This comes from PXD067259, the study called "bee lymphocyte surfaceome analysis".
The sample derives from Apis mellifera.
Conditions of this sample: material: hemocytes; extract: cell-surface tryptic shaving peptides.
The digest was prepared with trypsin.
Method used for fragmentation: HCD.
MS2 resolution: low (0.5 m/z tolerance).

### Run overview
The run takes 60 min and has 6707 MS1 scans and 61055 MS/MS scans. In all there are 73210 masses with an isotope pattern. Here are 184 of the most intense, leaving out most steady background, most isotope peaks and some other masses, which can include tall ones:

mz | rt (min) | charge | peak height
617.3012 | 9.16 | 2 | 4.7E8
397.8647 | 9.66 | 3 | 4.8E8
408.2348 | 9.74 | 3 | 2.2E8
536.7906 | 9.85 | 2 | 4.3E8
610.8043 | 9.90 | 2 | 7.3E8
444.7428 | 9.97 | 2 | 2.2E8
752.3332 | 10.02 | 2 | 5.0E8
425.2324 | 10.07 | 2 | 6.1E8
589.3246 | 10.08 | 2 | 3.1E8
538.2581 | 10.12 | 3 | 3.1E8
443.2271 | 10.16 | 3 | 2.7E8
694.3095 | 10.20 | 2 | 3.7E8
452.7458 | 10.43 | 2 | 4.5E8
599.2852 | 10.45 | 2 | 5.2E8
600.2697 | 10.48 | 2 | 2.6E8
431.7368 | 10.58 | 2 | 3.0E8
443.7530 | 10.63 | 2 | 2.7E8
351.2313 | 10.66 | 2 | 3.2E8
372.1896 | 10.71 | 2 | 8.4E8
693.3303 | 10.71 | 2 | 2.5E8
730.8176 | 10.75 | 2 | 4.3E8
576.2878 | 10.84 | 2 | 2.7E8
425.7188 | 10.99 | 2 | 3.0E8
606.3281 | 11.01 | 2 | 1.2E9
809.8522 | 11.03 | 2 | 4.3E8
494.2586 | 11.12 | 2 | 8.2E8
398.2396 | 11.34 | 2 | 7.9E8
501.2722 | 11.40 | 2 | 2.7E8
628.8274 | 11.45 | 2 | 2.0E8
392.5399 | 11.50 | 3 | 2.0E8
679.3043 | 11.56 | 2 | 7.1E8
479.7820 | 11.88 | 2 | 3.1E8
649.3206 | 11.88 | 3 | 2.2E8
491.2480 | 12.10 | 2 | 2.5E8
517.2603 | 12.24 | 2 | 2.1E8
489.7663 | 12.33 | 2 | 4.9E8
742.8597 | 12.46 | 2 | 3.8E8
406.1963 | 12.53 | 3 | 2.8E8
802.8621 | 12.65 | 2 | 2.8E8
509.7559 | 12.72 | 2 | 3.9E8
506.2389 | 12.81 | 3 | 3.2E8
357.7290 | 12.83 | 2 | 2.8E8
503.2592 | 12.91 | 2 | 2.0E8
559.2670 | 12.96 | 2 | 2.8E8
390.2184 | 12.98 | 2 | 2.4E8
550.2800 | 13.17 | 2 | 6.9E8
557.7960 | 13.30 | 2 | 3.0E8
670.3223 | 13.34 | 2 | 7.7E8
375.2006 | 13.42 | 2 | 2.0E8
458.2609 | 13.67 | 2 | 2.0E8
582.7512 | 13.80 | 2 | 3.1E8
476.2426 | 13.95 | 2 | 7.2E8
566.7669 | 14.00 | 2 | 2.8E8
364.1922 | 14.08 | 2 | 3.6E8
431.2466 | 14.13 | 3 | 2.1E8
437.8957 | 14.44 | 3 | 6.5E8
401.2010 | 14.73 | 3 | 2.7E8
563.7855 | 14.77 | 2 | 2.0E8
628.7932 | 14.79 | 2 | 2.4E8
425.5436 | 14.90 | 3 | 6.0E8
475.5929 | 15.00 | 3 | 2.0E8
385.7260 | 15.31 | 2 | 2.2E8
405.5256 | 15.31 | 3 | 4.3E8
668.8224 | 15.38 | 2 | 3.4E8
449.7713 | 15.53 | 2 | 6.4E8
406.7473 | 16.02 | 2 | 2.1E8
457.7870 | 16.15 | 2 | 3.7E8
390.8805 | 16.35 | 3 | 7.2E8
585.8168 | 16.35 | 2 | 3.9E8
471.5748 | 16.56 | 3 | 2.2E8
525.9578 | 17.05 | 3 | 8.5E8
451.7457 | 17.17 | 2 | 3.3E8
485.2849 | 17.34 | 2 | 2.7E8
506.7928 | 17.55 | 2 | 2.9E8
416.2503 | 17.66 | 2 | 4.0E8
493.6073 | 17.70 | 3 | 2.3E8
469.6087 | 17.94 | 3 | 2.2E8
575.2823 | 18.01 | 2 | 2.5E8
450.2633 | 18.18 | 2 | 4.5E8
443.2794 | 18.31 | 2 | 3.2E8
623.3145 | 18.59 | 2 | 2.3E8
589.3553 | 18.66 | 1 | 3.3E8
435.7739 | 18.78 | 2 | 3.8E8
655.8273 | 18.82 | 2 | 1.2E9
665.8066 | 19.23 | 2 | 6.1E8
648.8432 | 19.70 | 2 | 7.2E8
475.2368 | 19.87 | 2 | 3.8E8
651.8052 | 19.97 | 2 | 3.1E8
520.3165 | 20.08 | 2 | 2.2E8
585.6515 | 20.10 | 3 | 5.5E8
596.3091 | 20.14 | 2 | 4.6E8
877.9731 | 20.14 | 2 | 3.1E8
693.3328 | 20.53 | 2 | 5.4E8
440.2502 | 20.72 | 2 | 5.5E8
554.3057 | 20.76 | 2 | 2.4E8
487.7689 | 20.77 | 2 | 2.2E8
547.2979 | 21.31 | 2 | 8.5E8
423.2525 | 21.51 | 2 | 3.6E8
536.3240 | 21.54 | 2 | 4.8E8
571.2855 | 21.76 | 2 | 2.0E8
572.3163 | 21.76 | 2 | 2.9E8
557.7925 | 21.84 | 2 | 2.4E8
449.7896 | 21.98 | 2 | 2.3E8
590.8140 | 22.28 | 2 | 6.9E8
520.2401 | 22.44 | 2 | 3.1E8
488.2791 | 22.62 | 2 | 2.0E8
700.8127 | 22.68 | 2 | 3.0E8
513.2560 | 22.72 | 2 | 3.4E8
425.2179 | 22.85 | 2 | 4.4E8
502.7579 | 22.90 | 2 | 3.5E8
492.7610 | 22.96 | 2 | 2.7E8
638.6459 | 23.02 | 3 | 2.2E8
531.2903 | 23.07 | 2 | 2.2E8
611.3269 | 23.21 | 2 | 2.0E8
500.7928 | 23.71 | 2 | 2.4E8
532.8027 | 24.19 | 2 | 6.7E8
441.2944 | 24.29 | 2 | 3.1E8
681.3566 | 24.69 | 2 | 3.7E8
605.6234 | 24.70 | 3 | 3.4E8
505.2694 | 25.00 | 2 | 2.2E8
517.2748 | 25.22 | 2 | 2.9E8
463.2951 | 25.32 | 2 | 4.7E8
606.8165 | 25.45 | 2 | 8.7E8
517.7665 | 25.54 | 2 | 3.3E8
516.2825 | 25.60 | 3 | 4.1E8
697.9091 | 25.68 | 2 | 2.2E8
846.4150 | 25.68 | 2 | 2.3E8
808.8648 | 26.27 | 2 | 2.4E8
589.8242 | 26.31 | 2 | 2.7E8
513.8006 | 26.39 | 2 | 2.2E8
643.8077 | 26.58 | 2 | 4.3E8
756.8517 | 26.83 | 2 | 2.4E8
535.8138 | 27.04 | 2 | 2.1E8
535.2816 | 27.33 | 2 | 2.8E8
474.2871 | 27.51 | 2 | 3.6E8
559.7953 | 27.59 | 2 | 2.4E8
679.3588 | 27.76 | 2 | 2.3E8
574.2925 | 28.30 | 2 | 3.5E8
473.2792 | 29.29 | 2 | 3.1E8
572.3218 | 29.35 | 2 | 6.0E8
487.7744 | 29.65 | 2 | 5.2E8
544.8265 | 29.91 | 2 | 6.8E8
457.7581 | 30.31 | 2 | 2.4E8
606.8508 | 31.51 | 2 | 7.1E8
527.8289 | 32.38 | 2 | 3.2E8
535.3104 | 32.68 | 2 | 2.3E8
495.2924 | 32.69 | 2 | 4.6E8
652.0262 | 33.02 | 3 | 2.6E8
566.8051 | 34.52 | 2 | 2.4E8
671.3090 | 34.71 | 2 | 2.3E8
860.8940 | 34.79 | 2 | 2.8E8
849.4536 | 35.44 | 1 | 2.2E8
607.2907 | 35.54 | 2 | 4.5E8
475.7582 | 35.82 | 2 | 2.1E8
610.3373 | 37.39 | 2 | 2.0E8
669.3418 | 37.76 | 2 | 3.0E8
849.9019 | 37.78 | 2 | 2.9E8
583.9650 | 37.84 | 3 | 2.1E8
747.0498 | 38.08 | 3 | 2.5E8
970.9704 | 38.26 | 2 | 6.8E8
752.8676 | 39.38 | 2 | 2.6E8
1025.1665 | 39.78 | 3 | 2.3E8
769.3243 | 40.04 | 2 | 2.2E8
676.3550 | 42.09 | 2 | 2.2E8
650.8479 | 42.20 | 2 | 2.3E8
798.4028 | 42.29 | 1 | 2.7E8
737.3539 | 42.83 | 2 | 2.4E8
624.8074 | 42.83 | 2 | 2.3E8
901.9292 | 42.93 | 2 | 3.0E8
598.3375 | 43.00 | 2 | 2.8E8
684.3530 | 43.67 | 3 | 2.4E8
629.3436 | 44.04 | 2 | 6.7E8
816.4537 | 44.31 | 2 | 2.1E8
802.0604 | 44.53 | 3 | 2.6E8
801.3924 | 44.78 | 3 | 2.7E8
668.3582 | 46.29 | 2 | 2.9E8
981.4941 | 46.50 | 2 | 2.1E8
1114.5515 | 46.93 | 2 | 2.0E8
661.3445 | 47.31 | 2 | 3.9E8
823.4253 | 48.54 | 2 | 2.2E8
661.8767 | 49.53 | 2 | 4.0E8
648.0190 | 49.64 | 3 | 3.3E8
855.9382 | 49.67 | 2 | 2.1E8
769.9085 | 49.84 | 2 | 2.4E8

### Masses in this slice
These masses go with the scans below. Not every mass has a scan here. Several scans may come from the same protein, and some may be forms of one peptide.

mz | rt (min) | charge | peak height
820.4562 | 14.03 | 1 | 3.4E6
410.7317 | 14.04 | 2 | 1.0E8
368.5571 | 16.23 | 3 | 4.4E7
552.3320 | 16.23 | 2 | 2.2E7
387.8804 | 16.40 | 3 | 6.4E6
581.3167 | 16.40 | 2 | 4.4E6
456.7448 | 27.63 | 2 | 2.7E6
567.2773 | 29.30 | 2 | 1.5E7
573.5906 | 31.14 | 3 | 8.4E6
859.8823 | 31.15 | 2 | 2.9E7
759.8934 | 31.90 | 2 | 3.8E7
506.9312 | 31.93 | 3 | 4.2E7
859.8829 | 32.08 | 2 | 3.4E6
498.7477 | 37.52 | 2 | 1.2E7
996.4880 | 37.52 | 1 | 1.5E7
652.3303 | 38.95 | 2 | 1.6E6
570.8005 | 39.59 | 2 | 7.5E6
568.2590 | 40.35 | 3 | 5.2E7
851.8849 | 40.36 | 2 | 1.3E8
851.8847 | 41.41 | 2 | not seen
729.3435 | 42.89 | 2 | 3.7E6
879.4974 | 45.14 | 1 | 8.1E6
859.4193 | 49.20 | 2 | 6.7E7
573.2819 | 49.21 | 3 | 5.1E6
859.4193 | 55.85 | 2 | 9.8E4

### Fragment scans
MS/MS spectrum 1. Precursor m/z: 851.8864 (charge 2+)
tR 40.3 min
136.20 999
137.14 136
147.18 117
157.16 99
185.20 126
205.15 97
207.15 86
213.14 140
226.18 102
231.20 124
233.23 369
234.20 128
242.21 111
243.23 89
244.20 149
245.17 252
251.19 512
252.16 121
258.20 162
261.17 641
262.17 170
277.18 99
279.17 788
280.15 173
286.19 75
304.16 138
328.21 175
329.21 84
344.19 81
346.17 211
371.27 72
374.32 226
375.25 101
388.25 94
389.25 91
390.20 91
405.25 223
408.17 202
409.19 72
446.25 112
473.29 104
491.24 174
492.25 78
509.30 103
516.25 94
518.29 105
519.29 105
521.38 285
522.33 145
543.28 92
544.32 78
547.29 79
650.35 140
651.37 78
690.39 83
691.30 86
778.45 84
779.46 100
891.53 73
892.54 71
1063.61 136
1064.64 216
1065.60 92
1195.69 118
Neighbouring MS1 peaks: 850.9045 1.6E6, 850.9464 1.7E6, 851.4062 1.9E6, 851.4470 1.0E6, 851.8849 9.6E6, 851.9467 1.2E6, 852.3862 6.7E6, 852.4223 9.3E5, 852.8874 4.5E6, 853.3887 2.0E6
Proposed sequence: YDETMGDIQEFINK [0.99]
Peak identities: 279.17 b2 | 261.17 y2 | 251.19 a2 | 521.38 y4 | 374.32 y3 | 408.17 b3 | 491.24 b4-H2O | 244.20 y2-NH3 | 650.35 y5 | 1063.61 y9 | 147.18 y1 | 509.30 b4 | 778.45 y6 | 651.37 y5 isotope | 891.53 y7 | 409.19 b3 isotope

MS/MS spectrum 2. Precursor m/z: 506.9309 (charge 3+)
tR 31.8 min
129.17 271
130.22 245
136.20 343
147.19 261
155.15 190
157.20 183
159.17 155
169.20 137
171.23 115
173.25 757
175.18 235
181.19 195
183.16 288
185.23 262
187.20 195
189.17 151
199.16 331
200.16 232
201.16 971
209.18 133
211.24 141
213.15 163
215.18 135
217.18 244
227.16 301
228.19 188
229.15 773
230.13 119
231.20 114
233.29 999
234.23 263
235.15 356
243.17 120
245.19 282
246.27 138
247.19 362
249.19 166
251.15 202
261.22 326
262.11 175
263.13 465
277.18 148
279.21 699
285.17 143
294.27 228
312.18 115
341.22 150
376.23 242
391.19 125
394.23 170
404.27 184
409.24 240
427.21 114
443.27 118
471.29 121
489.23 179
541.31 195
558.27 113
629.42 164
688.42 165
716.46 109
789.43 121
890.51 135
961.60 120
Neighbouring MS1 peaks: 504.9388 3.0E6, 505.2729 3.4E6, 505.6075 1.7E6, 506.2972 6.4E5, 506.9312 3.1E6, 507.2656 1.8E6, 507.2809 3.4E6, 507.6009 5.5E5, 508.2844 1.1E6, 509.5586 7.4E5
Proposed sequence: EDLSLATTFHAVSK [0.99]
Peak identities: 227.16 b2-H2O | 245.19 b2 | 129.17 y1-H2O | 147.19 y1 | 217.18 a2 or y2-NH3 | 541.31 y5 | 404.27 y4 | 688.42 y6 | 629.42 b6 | 890.51 y8 | 789.43 y7 | 961.60 y9 | 427.21 b4-H2O | 558.27 b5 or b10++

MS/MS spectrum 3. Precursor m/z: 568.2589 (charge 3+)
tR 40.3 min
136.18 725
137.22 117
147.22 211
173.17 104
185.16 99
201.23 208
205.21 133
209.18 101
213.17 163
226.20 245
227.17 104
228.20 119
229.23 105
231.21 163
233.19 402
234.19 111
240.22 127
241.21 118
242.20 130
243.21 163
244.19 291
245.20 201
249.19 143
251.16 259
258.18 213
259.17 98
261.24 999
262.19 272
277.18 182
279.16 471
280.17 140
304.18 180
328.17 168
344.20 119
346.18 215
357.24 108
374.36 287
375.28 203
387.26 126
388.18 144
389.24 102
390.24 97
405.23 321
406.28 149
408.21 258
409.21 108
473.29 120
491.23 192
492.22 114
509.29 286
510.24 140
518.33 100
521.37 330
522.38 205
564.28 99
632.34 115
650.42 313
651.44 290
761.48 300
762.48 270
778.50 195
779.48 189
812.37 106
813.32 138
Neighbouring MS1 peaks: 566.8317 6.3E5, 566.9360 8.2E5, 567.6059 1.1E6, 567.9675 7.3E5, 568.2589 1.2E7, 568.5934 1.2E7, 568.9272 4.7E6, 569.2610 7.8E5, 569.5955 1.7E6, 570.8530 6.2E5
The same neutral mass as scan 1, at another charge and at about the same time. Recurring here: that scan's b3, b4, y1, y2, y3, y4, y5 and y6.
Proposed sequence: YDETMGDIQEFINK [0.99]
Peak identities: 261.24 y2 | 136.18 imm(Y) | 279.16 b2 | 521.37 y4 | 650.42 y5 | 761.48 y6-NH3 or y13-H2O++ | 244.19 y2-NH3 | 374.36 y3 | 509.29 b4 | 251.16 a2 | 408.21 b3 | 147.22 y1 | 778.50 y6 | 491.23 b4-H2O | 243.21 y2-H2O | 357.24 y3-NH3 | 812.37 b7

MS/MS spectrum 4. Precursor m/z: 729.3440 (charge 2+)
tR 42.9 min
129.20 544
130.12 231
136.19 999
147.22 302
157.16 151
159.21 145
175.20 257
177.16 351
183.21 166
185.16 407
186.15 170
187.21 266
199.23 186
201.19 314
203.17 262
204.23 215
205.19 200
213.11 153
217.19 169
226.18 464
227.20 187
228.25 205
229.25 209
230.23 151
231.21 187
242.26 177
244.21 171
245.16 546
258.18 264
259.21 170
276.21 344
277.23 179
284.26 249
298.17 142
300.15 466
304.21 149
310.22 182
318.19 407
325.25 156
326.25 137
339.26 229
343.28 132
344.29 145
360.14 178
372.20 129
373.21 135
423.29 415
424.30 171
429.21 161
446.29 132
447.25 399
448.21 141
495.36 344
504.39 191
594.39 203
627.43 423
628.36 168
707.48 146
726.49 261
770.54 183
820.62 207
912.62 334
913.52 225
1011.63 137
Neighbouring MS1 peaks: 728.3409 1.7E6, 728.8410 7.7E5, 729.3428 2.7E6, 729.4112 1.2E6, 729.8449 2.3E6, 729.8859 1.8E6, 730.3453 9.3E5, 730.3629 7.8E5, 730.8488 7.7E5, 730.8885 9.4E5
Proposed sequence: DSDEVSVVGFFEK [0.99]
Peak identities: 129.20 y1-H2O | 300.15 b3-H2O | 627.43 y5 | 423.29 y3 | 185.16 b2-H2O | 318.19 b3 | 447.25 b4 | 276.21 y2 | 912.62 y8 | 147.22 y1 | 203.17 b2 | 726.49 y6 | 175.20 a2 | 913.52 y8 isotope | 628.36 y5 isotope | 429.21 b4-H2O | 448.21 b4 isotope | 1011.63 y9

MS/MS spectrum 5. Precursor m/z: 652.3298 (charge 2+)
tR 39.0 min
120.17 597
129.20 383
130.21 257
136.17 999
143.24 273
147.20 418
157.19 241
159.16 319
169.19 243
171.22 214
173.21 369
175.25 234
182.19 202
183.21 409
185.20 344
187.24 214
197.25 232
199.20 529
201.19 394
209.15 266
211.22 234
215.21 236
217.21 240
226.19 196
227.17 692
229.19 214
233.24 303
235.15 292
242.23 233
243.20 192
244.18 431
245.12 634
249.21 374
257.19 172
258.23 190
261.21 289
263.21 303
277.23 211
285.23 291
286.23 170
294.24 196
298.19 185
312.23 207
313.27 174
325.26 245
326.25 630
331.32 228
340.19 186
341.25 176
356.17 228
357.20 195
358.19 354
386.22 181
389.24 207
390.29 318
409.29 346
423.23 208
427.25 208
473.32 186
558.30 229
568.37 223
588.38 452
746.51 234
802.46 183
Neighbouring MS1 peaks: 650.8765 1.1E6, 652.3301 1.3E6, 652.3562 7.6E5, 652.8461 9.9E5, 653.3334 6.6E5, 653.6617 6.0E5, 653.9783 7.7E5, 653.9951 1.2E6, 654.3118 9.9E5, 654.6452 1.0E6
Against scan 2, the neutral mass is about 215.13 Da lighter. The peaks in common include that scan's b2. Shifted by that mass: scan 2's y5 to 326.25 (y3 here), y6 to 473.32 (y4 here), y9 to 746.51 (y7 here).
Proposed sequence: EDLSLATTFHAV [0.75]
Peak identities: 227.17 b2-H2O | 245.12 b2 | 326.25 y3 | 120.17 imm(F) | 358.19 b3 | 217.21 a2 | 746.51 y7 | 558.30 b5 | 171.22 y2-H2O | 427.25 b4-H2O | 473.32 y4 | 340.19 b3-H2O

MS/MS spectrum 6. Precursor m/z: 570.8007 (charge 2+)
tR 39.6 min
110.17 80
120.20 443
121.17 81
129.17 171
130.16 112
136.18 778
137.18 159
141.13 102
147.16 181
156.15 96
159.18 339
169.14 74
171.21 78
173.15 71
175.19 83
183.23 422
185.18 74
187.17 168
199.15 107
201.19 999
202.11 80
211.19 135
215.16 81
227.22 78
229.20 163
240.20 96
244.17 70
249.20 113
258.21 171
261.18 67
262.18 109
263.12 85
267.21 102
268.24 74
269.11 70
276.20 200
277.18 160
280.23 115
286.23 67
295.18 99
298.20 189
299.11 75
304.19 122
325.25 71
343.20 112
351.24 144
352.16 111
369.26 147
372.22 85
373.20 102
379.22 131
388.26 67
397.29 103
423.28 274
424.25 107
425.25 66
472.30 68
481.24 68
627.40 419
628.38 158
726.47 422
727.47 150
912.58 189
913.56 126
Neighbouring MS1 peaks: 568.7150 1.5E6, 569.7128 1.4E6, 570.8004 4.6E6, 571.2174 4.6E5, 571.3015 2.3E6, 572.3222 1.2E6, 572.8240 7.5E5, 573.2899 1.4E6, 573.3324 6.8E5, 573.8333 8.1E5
Relative to scan 4, this peptide measures about 317.09 Da lighter. Recurring here: scan 4's y1, y2, y3, y5, y6 and y8.
Proposed sequence: EVSVVGFFEK [0.99]
Peak identities: 201.19 a2 | 120.20 imm(F) | 726.47 y6 | 627.40 y5 | 423.28 y3 | 276.20 y2 | 912.58 y8 | 298.20 b3-H2O | 147.16 y1 | 258.21 y2-H2O | 129.17 y1-H2O | 229.20 b2 | 628.38 y5 isotope | 727.47 y6 isotope | 211.19 b2-H2O | 913.56 y8 isotope | 424.25 y3 isotope | 397.29 b4-H2O

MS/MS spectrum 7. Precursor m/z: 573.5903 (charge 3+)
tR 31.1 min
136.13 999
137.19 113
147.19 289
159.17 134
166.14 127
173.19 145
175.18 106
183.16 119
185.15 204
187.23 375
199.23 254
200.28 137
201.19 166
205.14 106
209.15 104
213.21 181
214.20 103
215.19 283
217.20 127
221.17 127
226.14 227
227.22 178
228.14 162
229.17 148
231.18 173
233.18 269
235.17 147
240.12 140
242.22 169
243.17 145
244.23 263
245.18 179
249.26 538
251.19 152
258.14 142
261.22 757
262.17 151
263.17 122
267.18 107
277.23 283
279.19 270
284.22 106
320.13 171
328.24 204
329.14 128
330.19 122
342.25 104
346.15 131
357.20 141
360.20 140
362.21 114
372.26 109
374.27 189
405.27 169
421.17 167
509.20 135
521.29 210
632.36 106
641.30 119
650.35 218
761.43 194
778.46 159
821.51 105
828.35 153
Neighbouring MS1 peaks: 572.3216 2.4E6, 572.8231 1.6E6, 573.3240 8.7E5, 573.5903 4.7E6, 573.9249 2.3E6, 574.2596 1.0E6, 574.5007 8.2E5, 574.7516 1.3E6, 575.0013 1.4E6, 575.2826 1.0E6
Against scan 1, the neutral mass is about 15.99 Da heavier. Recurring here: scan 1's b2, b4, y1, y2, y3, y4, y5 and y6.
Proposed sequence: YDETM[+15.9949]GDIQEFINK [0.99]
Peak identities: 136.13 imm(Y) | 261.22 y2 | 147.19 y1 | 279.19 b2 | 650.35 y5 | 521.29 y4 | 761.43 y6-NH3 | 374.27 y3 | 778.46 y6 | 828.35 b7 | 251.19 a2 | 509.20 b4 | 632.36 y5-H2O

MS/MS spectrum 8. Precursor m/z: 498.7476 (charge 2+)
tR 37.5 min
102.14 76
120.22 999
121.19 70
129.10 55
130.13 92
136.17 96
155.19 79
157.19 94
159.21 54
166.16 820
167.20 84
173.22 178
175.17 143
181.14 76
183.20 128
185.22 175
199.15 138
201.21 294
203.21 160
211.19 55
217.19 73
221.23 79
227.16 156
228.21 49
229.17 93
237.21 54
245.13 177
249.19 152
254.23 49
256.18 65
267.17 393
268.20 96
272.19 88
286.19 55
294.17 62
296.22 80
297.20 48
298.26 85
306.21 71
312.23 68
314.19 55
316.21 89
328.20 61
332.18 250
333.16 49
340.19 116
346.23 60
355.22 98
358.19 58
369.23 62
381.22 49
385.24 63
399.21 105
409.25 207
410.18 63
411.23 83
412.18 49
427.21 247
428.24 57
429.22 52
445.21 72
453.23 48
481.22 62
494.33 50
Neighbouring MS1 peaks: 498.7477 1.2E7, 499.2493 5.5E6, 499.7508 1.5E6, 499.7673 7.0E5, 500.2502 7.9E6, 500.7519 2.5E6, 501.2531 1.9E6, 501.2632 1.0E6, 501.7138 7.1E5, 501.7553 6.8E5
Relative to scan 2, this peptide measures about 522.29 Da lighter. Recurring here: that scan's b2. Moved by the same mass: scan 2's y6 to 166.16 (y1 here), y7 to 267.17 (y2 here).
Proposed sequence: EDLSLATTF [0.99]
Peak identities: 120.22 imm(F) | 166.16 y1 | 267.17 y2 | 427.21 b4-H2O | 245.13 b2 | 227.16 b2-H2O | 249.19 y2-H2O | 340.19 b3-H2O | 102.14 a1 | 217.19 a2 | 445.21 b4 | 358.19 b3 | 428.24 b4-H2O isotope

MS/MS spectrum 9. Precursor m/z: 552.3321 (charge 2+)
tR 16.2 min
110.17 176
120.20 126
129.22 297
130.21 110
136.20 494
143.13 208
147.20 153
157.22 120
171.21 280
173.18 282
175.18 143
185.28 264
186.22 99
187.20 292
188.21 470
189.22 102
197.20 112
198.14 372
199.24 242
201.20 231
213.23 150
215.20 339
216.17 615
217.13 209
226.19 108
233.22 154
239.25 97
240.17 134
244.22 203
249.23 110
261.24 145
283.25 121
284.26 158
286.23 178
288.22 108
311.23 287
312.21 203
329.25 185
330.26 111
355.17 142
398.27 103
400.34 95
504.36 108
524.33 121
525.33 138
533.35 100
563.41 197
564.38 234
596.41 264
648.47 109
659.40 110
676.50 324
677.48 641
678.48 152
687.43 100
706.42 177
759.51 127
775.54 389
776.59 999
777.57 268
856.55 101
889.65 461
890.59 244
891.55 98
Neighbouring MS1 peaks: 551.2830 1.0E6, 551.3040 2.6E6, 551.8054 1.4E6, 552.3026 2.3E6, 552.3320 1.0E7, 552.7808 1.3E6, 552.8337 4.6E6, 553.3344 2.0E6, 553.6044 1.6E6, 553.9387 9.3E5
Proposed sequence: NTIVLYRPK [0.99]
Peak identities: 216.17 b2 | 136.20 imm(Y) | 188.21 a2 | 775.54 y6 | 198.14 b2-H2O | 676.50 y5 | 129.22 y1-H2O | 311.23 b3-H2O | 244.22 y2 | 563.41 y4 | 329.25 b3 | 147.20 y1 | 524.33 b5-NH3 | 226.19 y2-H2O | 687.43 b6-NH3 | 400.34 y3

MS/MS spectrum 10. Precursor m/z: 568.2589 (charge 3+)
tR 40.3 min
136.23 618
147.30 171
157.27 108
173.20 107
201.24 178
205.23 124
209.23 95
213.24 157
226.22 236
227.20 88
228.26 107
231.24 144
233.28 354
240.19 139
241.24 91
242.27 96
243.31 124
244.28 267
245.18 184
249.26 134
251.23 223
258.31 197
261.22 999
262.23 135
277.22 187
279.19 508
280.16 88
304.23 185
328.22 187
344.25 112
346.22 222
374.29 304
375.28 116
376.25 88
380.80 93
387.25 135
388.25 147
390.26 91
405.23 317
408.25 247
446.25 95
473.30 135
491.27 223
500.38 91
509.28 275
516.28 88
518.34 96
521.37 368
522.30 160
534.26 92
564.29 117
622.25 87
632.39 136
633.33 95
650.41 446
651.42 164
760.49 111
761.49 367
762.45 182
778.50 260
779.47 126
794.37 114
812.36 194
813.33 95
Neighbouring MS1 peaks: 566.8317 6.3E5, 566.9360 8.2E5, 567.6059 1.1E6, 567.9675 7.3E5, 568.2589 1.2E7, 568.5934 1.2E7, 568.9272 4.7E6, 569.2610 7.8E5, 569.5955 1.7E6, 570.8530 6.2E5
Same precursor as scan 3 and at about the same time. The peaks in common include that scan's b4, b7, y1, y2, y3, y4, y5 and y6.
Proposed sequence: YDETMGDIQEFINK [0.99]
Peak identities: 261.22 y2 | 136.23 imm(Y) | 279.19 b2 | 650.41 y5 | 521.37 y4 | 761.49 y6-NH3 or y13-H2O++ | 374.29 y3 | 509.28 b4 | 778.50 y6 | 408.25 b3 | 491.27 b4-H2O | 812.36 b7 | 147.30 y1 | 651.42 y5 isotope | 522.30 y4 isotope | 632.39 y5-H2O | 779.47 y6 isotope | 794.37 b7-H2O | 760.49 y6-H2O | 446.25 y7++ | 813.33 b7 isotope | 622.25 b5-H2O

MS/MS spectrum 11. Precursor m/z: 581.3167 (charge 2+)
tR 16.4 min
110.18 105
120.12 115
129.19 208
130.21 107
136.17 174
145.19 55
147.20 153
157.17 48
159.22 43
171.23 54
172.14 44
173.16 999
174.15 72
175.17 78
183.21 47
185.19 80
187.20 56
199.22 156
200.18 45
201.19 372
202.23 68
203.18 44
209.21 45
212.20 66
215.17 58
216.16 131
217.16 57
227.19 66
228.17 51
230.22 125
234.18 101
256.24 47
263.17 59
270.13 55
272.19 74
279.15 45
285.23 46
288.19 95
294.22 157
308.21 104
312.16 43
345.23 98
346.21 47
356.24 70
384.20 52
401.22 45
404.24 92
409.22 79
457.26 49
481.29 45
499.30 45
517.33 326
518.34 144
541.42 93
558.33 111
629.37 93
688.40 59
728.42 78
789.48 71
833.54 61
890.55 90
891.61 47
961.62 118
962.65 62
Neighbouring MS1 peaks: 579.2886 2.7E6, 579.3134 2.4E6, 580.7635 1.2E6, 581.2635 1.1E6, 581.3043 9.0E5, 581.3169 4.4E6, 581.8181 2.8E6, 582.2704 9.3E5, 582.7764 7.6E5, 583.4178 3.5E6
Against scan 2, the neutral mass is about 357.15 Da lighter. The peaks in common include that scan's y1, y4, y5, y6, y7, y8 and y9. Moved by the same mass: scan 2's b6 to 272.19 (b3 here).
Proposed sequence: SLATTFHAVSK [0.99]
Peak identities: 173.16 a2 | 201.19 b2 | 129.19 y1-H2O | 147.20 y1 | 216.16 y2-H2O | 961.62 y9 | 120.12 imm(F) | 110.18 imm(H) | 234.18 y2 | 541.42 y5 | 404.24 y4 | 890.55 y8 | 272.19 b3 | 789.48 y7 | 962.65 y9 isotope | 688.40 y6 | 891.61 y8 isotope | 183.21 b2-H2O | 481.29 y9++

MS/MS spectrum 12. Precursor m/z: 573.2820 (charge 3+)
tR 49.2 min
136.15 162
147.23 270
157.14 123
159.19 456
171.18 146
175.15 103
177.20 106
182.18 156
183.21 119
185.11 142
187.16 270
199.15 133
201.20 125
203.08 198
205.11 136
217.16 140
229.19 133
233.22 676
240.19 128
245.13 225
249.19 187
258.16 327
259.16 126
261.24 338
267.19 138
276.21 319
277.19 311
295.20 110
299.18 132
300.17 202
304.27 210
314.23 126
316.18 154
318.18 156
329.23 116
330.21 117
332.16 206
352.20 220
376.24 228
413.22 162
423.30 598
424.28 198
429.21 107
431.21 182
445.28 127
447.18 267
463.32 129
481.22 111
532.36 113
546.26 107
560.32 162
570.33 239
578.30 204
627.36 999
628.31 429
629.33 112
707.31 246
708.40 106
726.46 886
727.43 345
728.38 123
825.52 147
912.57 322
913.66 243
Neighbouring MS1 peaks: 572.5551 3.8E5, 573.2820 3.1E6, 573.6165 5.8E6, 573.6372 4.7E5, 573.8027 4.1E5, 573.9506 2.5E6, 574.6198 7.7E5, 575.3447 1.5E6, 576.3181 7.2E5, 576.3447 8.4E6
Compared with scan 4, the neutral mass is about 260.15 Da heavier. Recurring here: that scan's y1, y2, y3, y5, y6 and y8. Shifted by that mass: scan 4's b2 to 463.32 (b4 here), b3 to 578.30 (b5 here), b4 to 707.31 (b6 here).
Proposed sequence: FLDSDEVSVVGFFEK [0.99]
Peak identities: 627.36 y5 | 726.46 y6 | 233.22 a2 | 423.30 y3 | 628.31 y5 isotope | 727.43 y6 isotope | 261.24 b2 | 258.16 y2-H2O | 912.57 y8 | 276.21 y2 | 147.23 y1 | 447.18 b8++ | 707.31 b6 | 570.33 y4 | 376.24 b3 | 578.30 b5 | 424.28 y3 isotope | 560.32 b5-H2O | 413.22 y7++ | 825.52 y7 | 463.32 b4 | 445.28 b4-H2O | 314.23 y5++ | 546.26 b10++

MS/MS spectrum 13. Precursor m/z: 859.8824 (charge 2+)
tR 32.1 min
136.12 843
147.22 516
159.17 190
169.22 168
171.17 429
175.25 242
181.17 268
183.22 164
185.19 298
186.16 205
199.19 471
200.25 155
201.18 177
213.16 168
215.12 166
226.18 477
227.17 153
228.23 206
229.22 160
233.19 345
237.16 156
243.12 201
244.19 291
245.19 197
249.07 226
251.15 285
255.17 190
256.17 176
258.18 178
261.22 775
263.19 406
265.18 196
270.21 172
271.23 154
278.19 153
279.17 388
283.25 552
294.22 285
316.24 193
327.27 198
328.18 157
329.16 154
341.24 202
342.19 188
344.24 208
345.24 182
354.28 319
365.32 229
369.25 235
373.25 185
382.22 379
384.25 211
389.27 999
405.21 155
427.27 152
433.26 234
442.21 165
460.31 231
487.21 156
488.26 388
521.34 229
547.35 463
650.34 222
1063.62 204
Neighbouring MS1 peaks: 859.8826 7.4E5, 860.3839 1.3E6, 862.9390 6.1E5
Same neutral mass as scan 7, in a different charge state. The peaks in common include that scan's b2, y1, y2, y4 and y5.
Proposed sequence: YDETM[+15.9949]GDIQEFINK [0.90]
Peak identities: 261.22 y2 | 147.22 y1 | 279.17 b2 | 244.19 y2-NH3 | 251.15 a2 | 521.34 y4 | 650.34 y5 | 1063.62 y9 | 243.12 y2-H2O

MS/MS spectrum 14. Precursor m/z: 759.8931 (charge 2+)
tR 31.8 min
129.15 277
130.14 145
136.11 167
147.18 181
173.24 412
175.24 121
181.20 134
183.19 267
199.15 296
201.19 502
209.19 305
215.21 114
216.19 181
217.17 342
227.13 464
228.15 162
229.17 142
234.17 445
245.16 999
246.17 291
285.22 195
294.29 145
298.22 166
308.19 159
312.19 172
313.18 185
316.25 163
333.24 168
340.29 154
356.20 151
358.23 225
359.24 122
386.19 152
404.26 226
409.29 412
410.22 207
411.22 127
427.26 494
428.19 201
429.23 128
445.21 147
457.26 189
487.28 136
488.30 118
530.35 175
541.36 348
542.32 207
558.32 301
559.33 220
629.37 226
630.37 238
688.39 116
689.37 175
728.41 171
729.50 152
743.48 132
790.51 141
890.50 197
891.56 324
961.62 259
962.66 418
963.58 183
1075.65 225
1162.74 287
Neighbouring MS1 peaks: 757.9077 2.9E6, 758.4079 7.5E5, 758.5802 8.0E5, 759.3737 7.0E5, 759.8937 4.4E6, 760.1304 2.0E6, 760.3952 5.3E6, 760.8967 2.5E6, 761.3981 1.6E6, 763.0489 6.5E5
The same neutral mass as scan 2, at another charge and at about the same time. Shared peaks include scan 2's b2, b6, y1, y4, y5, y6, y8 and y9.
Proposed sequence: EDLSLATTFHAVSK [0.99]
Peak identities: 245.16 b2 | 427.26 b4-H2O | 227.13 b2-H2O | 234.17 y2 | 541.36 y5 | 217.17 a2 | 558.32 b5 | 129.15 y1-H2O | 961.62 y9 | 404.26 y4 | 629.37 b6 | 358.23 b3 | 890.50 y8 | 216.19 y2-H2O | 147.18 y1 | 530.35 a5 | 333.24 y3 | 316.25 y3-NH3 | 340.29 b3-H2O | 445.21 b4 | 688.39 y6

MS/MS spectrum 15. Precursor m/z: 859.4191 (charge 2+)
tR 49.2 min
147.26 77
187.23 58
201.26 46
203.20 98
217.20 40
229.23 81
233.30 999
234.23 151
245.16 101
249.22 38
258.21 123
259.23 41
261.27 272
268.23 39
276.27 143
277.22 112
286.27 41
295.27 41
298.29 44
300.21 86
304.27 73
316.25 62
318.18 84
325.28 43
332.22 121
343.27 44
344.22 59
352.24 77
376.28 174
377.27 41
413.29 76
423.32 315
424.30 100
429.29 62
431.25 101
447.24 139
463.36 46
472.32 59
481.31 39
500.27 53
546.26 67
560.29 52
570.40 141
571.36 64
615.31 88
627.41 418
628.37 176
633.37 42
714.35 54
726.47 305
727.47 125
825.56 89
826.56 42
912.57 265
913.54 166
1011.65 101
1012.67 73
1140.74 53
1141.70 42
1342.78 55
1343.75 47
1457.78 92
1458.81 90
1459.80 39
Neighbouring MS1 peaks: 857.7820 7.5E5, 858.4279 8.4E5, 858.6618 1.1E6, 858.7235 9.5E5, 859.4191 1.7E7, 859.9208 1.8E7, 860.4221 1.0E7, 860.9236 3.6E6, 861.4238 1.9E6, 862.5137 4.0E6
The same neutral mass as scan 12, at another charge and at about the same time. Recurring here: that scan's y2, y3, y4, y5, y6, y7, y7++ and y8.
Proposed sequence: FLDSDEVSVVGFFEK [0.99]
Peak identities: 233.30 a2 | 627.41 y5 | 423.32 y3 | 726.47 y6 | 261.27 b2 | 912.57 y8 | 628.37 y5 isotope | 376.28 b3 | 913.54 y8 isotope | 276.27 y2 | 570.40 y4 | 727.47 y6 isotope | 258.21 y2-H2O | 1011.65 y9 | 424.30 y3 isotope | 1457.78 y13 | 1458.81 y13 isotope | 825.56 y7 | 147.26 y1 | 413.29 y7++ | 1012.67 y9 isotope | 571.36 y4 isotope | 1342.78 y12 | 1140.74 y10 | 560.29 b5-H2O | 1343.75 y12 isotope | 463.36 b4 | 826.56 y7 isotope | 1141.70 y10 isotope | 377.27 b3 isotope

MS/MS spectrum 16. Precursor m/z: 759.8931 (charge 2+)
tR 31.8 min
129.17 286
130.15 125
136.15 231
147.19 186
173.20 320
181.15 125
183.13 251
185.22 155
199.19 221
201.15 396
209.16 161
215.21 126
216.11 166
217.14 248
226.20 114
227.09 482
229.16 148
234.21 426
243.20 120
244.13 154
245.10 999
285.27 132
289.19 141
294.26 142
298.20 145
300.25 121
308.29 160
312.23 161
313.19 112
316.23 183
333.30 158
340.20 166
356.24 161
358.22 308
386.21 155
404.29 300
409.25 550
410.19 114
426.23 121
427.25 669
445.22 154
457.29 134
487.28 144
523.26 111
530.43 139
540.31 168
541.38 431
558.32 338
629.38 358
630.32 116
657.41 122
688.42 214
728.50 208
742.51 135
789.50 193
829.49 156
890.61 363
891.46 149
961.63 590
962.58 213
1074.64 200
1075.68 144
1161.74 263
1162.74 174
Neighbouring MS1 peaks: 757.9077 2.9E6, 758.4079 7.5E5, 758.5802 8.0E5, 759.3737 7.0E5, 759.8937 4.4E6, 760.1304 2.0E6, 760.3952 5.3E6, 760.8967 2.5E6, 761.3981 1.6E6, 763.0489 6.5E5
The same precursor as scan 14 and at about the same time. Shared peaks include that scan's y1, y2, y3, y4, y5, y6, y8 and y9.
Proposed sequence: EDLSLATTFHAVSK [0.99]
Peak identities: 245.10 b2 | 427.25 b4-H2O | 961.63 y9 | 227.09 b2-H2O | 541.38 y5 | 234.21 y2 | 890.61 y8 | 629.38 b6 | 558.32 b5 | 358.22 b3 | 404.29 y4 | 129.17 y1-H2O | 1161.74 y11 | 217.14 a2 or y2-NH3 | 688.42 y6 | 962.58 y9 isotope | 1074.64 y10 | 789.50 y7 | 147.19 y1 | 316.23 y3-NH3 | 1162.74 y11 isotope | 540.31 b5-H2O | 340.20 b3-H2O | 333.30 y3 | 445.22 b4 | 891.46 y8 isotope | 1075.68 y10 isotope | 530.43 a5 | 630.32 b6 isotope

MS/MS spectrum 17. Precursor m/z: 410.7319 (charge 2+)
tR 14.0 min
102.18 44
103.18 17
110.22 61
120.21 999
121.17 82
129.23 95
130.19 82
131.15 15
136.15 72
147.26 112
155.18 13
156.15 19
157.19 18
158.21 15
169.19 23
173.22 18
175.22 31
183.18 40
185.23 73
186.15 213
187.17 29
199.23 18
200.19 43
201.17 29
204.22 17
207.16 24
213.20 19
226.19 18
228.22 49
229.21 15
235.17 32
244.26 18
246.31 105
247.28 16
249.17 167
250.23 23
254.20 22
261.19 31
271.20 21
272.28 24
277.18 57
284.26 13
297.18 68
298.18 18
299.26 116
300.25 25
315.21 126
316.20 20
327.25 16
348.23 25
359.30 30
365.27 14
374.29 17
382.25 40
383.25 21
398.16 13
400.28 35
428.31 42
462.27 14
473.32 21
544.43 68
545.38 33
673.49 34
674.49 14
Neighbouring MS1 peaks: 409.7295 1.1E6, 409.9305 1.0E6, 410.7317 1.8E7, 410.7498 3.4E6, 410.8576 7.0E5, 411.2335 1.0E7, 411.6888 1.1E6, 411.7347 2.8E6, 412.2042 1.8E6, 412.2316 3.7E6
Proposed sequence: FEANIVK [0.99]
Peak identities: 249.17 a2 | 147.26 y1 | 246.31 y2 | 129.23 y1-H2O | 544.43 y5 | 277.18 b2 | 228.22 y2-H2O | 673.49 y6 | 545.38 y5 isotope | 359.30 y3 | 348.23 b3 | 473.32 y4

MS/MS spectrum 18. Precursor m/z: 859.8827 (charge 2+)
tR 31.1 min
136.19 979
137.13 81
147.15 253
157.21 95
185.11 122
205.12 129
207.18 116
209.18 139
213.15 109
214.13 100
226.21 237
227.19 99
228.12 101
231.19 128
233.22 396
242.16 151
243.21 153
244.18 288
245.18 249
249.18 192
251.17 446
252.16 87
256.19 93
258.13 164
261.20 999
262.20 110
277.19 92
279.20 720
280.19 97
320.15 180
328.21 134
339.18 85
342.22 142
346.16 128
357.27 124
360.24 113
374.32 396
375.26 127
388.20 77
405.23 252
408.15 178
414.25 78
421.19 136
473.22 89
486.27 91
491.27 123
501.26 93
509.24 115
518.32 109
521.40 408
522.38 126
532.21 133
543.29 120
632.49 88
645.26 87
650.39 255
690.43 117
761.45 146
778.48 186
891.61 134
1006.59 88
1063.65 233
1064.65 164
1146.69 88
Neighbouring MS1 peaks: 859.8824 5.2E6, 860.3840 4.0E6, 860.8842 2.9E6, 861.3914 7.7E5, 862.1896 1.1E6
The same precursor as scan 13. The peaks in common include scan 13's b2, y1, y2, y4, y5 and y9.
Proposed sequence: YDETM[+15.9949]GDIQEFINK [0.99]
Peak identities: 261.20 y2 | 279.20 b2 | 251.17 a2 | 521.40 y4 | 374.32 y3 | 244.18 y2-NH3 | 650.39 y5 | 147.15 y1 | 1063.65 y9 | 778.48 y6 | 408.15 b3 | 1064.65 y9 isotope | 243.21 y2-H2O | 761.45 y6-NH3 | 891.61 y7 | 375.26 y3 isotope | 522.38 y4 isotope | 357.27 y3-NH3 | 491.27 b4-H2O | 509.24 b4 | 1006.59 y8

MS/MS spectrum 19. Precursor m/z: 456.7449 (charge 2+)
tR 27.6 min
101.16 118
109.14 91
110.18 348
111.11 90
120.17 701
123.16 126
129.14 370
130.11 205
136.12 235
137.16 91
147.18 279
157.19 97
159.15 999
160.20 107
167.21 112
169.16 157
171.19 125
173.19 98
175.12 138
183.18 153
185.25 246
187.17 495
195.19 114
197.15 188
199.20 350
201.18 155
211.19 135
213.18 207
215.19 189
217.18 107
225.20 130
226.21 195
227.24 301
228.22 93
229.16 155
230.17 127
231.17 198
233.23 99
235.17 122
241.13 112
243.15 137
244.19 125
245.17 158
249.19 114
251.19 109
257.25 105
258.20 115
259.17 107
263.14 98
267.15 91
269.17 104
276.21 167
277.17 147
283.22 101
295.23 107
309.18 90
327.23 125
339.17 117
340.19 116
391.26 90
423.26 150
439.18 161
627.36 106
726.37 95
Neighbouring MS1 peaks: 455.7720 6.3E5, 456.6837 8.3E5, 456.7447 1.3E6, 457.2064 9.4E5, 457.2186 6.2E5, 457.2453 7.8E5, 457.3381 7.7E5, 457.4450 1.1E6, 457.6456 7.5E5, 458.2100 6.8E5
Compared with scan 6, this peptide measures about 228.11 Da lighter. The peaks in common include scan 6's y1, y2, y3, y5 and y6.
Proposed sequence: SVVGFFEK [0.99]
Peak identities: 159.15 a2 | 120.17 imm(F) | 187.17 b2 | 129.14 y1-H2O | 147.18 y1 | 276.21 y2 | 169.16 b2-H2O | 423.26 y3 | 258.20 a3 or y2-H2O | 627.36 y5 | 726.37 y6

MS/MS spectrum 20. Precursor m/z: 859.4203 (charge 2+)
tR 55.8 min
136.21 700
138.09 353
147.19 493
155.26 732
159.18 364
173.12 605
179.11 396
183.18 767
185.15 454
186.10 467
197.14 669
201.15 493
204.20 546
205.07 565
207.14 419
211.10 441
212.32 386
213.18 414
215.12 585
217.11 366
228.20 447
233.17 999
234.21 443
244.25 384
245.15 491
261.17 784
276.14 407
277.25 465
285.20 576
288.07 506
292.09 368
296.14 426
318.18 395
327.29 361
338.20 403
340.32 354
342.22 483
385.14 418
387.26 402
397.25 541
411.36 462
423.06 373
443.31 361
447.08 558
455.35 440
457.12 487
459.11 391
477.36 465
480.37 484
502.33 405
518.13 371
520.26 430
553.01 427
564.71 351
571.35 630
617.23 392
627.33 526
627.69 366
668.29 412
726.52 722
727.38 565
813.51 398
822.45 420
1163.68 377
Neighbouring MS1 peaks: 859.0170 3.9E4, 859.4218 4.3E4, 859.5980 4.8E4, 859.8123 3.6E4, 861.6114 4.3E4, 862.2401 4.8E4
Same neutral mass as scan 12, in a different charge state, but 7 min later. Recurring here: that scan's b2, y1, y2, y3, y5 and y6.
Proposed sequence: FLDSDEVSVVGFFEK [0.75]
Peak identities: 233.17 a2 | 261.17 b2 | 726.52 y6 | 627.33 y5 | 147.19 y1 | 276.14 y2 | 423.06 y3

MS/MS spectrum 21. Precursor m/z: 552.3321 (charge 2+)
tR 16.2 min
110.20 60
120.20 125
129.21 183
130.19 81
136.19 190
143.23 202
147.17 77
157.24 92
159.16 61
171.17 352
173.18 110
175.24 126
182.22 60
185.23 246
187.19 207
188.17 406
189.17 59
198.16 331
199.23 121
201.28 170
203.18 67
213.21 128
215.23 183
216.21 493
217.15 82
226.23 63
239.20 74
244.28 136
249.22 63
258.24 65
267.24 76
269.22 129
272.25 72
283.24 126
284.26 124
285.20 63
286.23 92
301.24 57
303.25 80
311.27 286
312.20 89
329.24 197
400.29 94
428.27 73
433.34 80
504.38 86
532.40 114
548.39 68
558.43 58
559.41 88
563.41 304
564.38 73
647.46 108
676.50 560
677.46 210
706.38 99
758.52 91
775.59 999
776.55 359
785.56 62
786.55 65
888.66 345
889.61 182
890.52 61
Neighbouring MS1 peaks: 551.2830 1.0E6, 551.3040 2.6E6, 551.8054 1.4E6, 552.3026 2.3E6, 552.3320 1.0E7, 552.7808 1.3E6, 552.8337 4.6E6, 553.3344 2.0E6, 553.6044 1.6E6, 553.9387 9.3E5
Same precursor as scan 9 and at about the same time. Recurring here: that scan's b2, b3, y1, y2, y3, y4, y5 and y6.
Proposed sequence: NTIVLYRPK [0.99]
Peak identities: 775.59 y6 | 676.50 y5 | 216.21 b2 | 188.17 a2 | 776.55 y6 isotope | 888.66 y7 | 198.16 b2-H2O | 563.41 y4 | 311.27 b3-H2O | 677.46 y5 isotope | 329.24 b3 | 136.19 imm(Y) | 129.21 y1-H2O | 889.61 y7 isotope | 244.28 y2 | 400.29 y3 | 758.52 y6-NH3 | 147.17 y1 | 428.27 b4 | 564.38 y4 isotope | 226.23 y2-H2O | 301.24 a3

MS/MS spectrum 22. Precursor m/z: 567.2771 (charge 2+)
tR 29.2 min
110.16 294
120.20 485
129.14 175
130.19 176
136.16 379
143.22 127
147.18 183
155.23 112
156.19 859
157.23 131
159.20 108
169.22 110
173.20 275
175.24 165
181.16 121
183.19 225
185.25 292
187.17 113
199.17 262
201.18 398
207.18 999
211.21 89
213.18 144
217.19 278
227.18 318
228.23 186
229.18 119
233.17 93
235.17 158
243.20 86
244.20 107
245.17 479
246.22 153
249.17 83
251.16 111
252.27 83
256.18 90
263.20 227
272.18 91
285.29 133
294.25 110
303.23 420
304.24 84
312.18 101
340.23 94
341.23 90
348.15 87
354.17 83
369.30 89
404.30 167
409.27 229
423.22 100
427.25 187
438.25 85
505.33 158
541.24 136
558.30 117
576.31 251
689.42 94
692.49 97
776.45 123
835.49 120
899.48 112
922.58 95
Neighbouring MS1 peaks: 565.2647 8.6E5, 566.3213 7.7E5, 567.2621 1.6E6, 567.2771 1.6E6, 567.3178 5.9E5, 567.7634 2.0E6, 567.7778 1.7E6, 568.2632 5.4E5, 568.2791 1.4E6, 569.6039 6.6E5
Compared with scan 8, the neutral mass is about 137.06 Da heavier. Shared peaks include that scan's b2. Moved by the same mass: scan 8's y1 to 303.23 (y2 here), y2 to 404.30 (y3 here).
Proposed sequence: EDLSLATTFH [0.99]
Peak identities: 156.19 y1 | 120.20 imm(F) | 245.17 b2 | 303.23 y2 | 227.18 b2-H2O | 110.16 imm(H) | 217.19 a2 | 576.31 y5 | 427.25 b4-H2O | 404.30 y3 | 505.33 y4 | 776.45 y7 | 340.23 b3-H2O | 689.42 y6

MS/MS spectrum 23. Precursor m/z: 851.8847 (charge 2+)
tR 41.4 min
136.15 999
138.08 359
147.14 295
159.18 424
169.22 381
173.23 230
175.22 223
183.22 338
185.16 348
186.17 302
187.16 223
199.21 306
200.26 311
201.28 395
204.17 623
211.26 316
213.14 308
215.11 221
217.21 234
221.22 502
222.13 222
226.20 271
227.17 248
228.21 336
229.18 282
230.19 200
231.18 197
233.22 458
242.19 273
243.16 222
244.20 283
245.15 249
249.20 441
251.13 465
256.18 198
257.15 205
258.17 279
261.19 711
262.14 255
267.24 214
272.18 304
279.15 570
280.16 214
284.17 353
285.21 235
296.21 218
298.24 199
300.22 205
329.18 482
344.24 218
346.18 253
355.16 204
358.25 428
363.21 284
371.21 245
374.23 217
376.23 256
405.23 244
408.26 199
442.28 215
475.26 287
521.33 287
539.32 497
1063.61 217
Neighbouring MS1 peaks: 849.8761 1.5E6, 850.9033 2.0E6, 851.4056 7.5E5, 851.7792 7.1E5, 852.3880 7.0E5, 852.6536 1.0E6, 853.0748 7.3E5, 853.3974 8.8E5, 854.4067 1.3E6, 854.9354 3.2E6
The same neutral mass as scan 3, in a different charge state. The peaks in common include scan 3's b2, b3, y1, y2, y3 and y4.
Proposed sequence: YDETMGDIQEFINK [0.99]
Peak identities: 261.19 y2 | 279.15 b2 | 251.13 a2 | 147.14 y1 | 521.33 y4 | 244.20 y2-NH3 | 374.23 y3 | 1063.61 y9 | 408.26 b3

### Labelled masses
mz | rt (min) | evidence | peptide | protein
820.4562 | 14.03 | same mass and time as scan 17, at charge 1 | FEANIVK | Protein disulfide-isomerase (A0A7M7TFL1)
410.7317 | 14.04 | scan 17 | FEANIVK | Protein disulfide-isomerase (A0A7M7TFL1)
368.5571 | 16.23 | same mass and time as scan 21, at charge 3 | NTIVLYRPK | Protein disulfide-isomerase (A0A7M7TFL1)
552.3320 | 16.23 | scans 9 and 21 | NTIVLYRPK | Protein disulfide-isomerase (A0A7M7TFL1)
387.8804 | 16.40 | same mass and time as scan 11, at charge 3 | SLATTFHAVSK | Protein disulfide-isomerase (A0A7M7TFL1)
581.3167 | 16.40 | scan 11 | SLATTFHAVSK | Protein disulfide-isomerase (A0A7M7TFL1)
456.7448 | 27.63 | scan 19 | SVVGFFEK | Protein disulfide-isomerase (A0A7M7TFL1)
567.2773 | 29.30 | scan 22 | EDLSLATTFH | Protein disulfide-isomerase (A0A7M7TFL1)
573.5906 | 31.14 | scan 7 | YDETM[+15.9949]GDIQEFINK | Protein disulfide-isomerase (A0A7M7TFL1)
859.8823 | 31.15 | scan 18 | YDETM[+15.9949]GDIQEFINK | Protein disulfide-isomerase (A0A7M7TFL1)
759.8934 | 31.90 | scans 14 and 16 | EDLSLATTFHAVSK | Protein disulfide-isomerase (A0A7M7TFL1)
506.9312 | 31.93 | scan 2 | EDLSLATTFHAVSK | Protein disulfide-isomerase (A0A7M7TFL1)
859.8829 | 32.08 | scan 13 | YDETM[+15.9949]GDIQEFINK | Protein disulfide-isomerase (A0A7M7TFL1)
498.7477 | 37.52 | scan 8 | EDLSLATTF | Protein disulfide-isomerase (A0A7M7TFL1)
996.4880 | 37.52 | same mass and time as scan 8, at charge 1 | EDLSLATTF | Protein disulfide-isomerase (A0A7M7TFL1)
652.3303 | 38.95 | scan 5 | EDLSLATTFHAV (uncertain) | Protein disulfide-isomerase (A0A7M7TFL1), if the peptide is right
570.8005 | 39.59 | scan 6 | EVSVVGFFEK | Protein disulfide-isomerase (A0A7M7TFL1)
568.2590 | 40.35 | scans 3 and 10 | YDETMGDIQEFINK | Protein disulfide-isomerase (A0A7M7TFL1)
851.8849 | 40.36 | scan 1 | YDETMGDIQEFINK | Protein disulfide-isomerase (A0A7M7TFL1)
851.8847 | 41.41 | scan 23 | YDETMGDIQEFINK | Protein disulfide-isomerase (A0A7M7TFL1)
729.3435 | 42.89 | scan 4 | DSDEVSVVGFFEK | Protein disulfide-isomerase (A0A7M7TFL1)
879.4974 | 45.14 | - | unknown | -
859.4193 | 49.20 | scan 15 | FLDSDEVSVVGFFEK | Protein disulfide-isomerase (A0A7M7TFL1)
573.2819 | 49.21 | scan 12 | FLDSDEVSVVGFFEK | Protein disulfide-isomerase (A0A7M7TFL1)
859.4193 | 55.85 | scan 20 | FLDSDEVSVVGFFEK (uncertain) | Protein disulfide-isomerase (A0A7M7TFL1), if the peptide is right

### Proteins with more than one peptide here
- Scans 1, 2, 3, 4, 6, 7, 8, 9, 10, 11, 12, 13, 14, 15, 16, 17, 18, 19, 21, 22 and 23: 11 peptides of Protein disulfide-isomerase (LOC409911, A0A7M7TFL1). These scans cover residues 145-173, 197-205 and 211-231 of its 490 residues. Scans 5 and 20 may belong here too.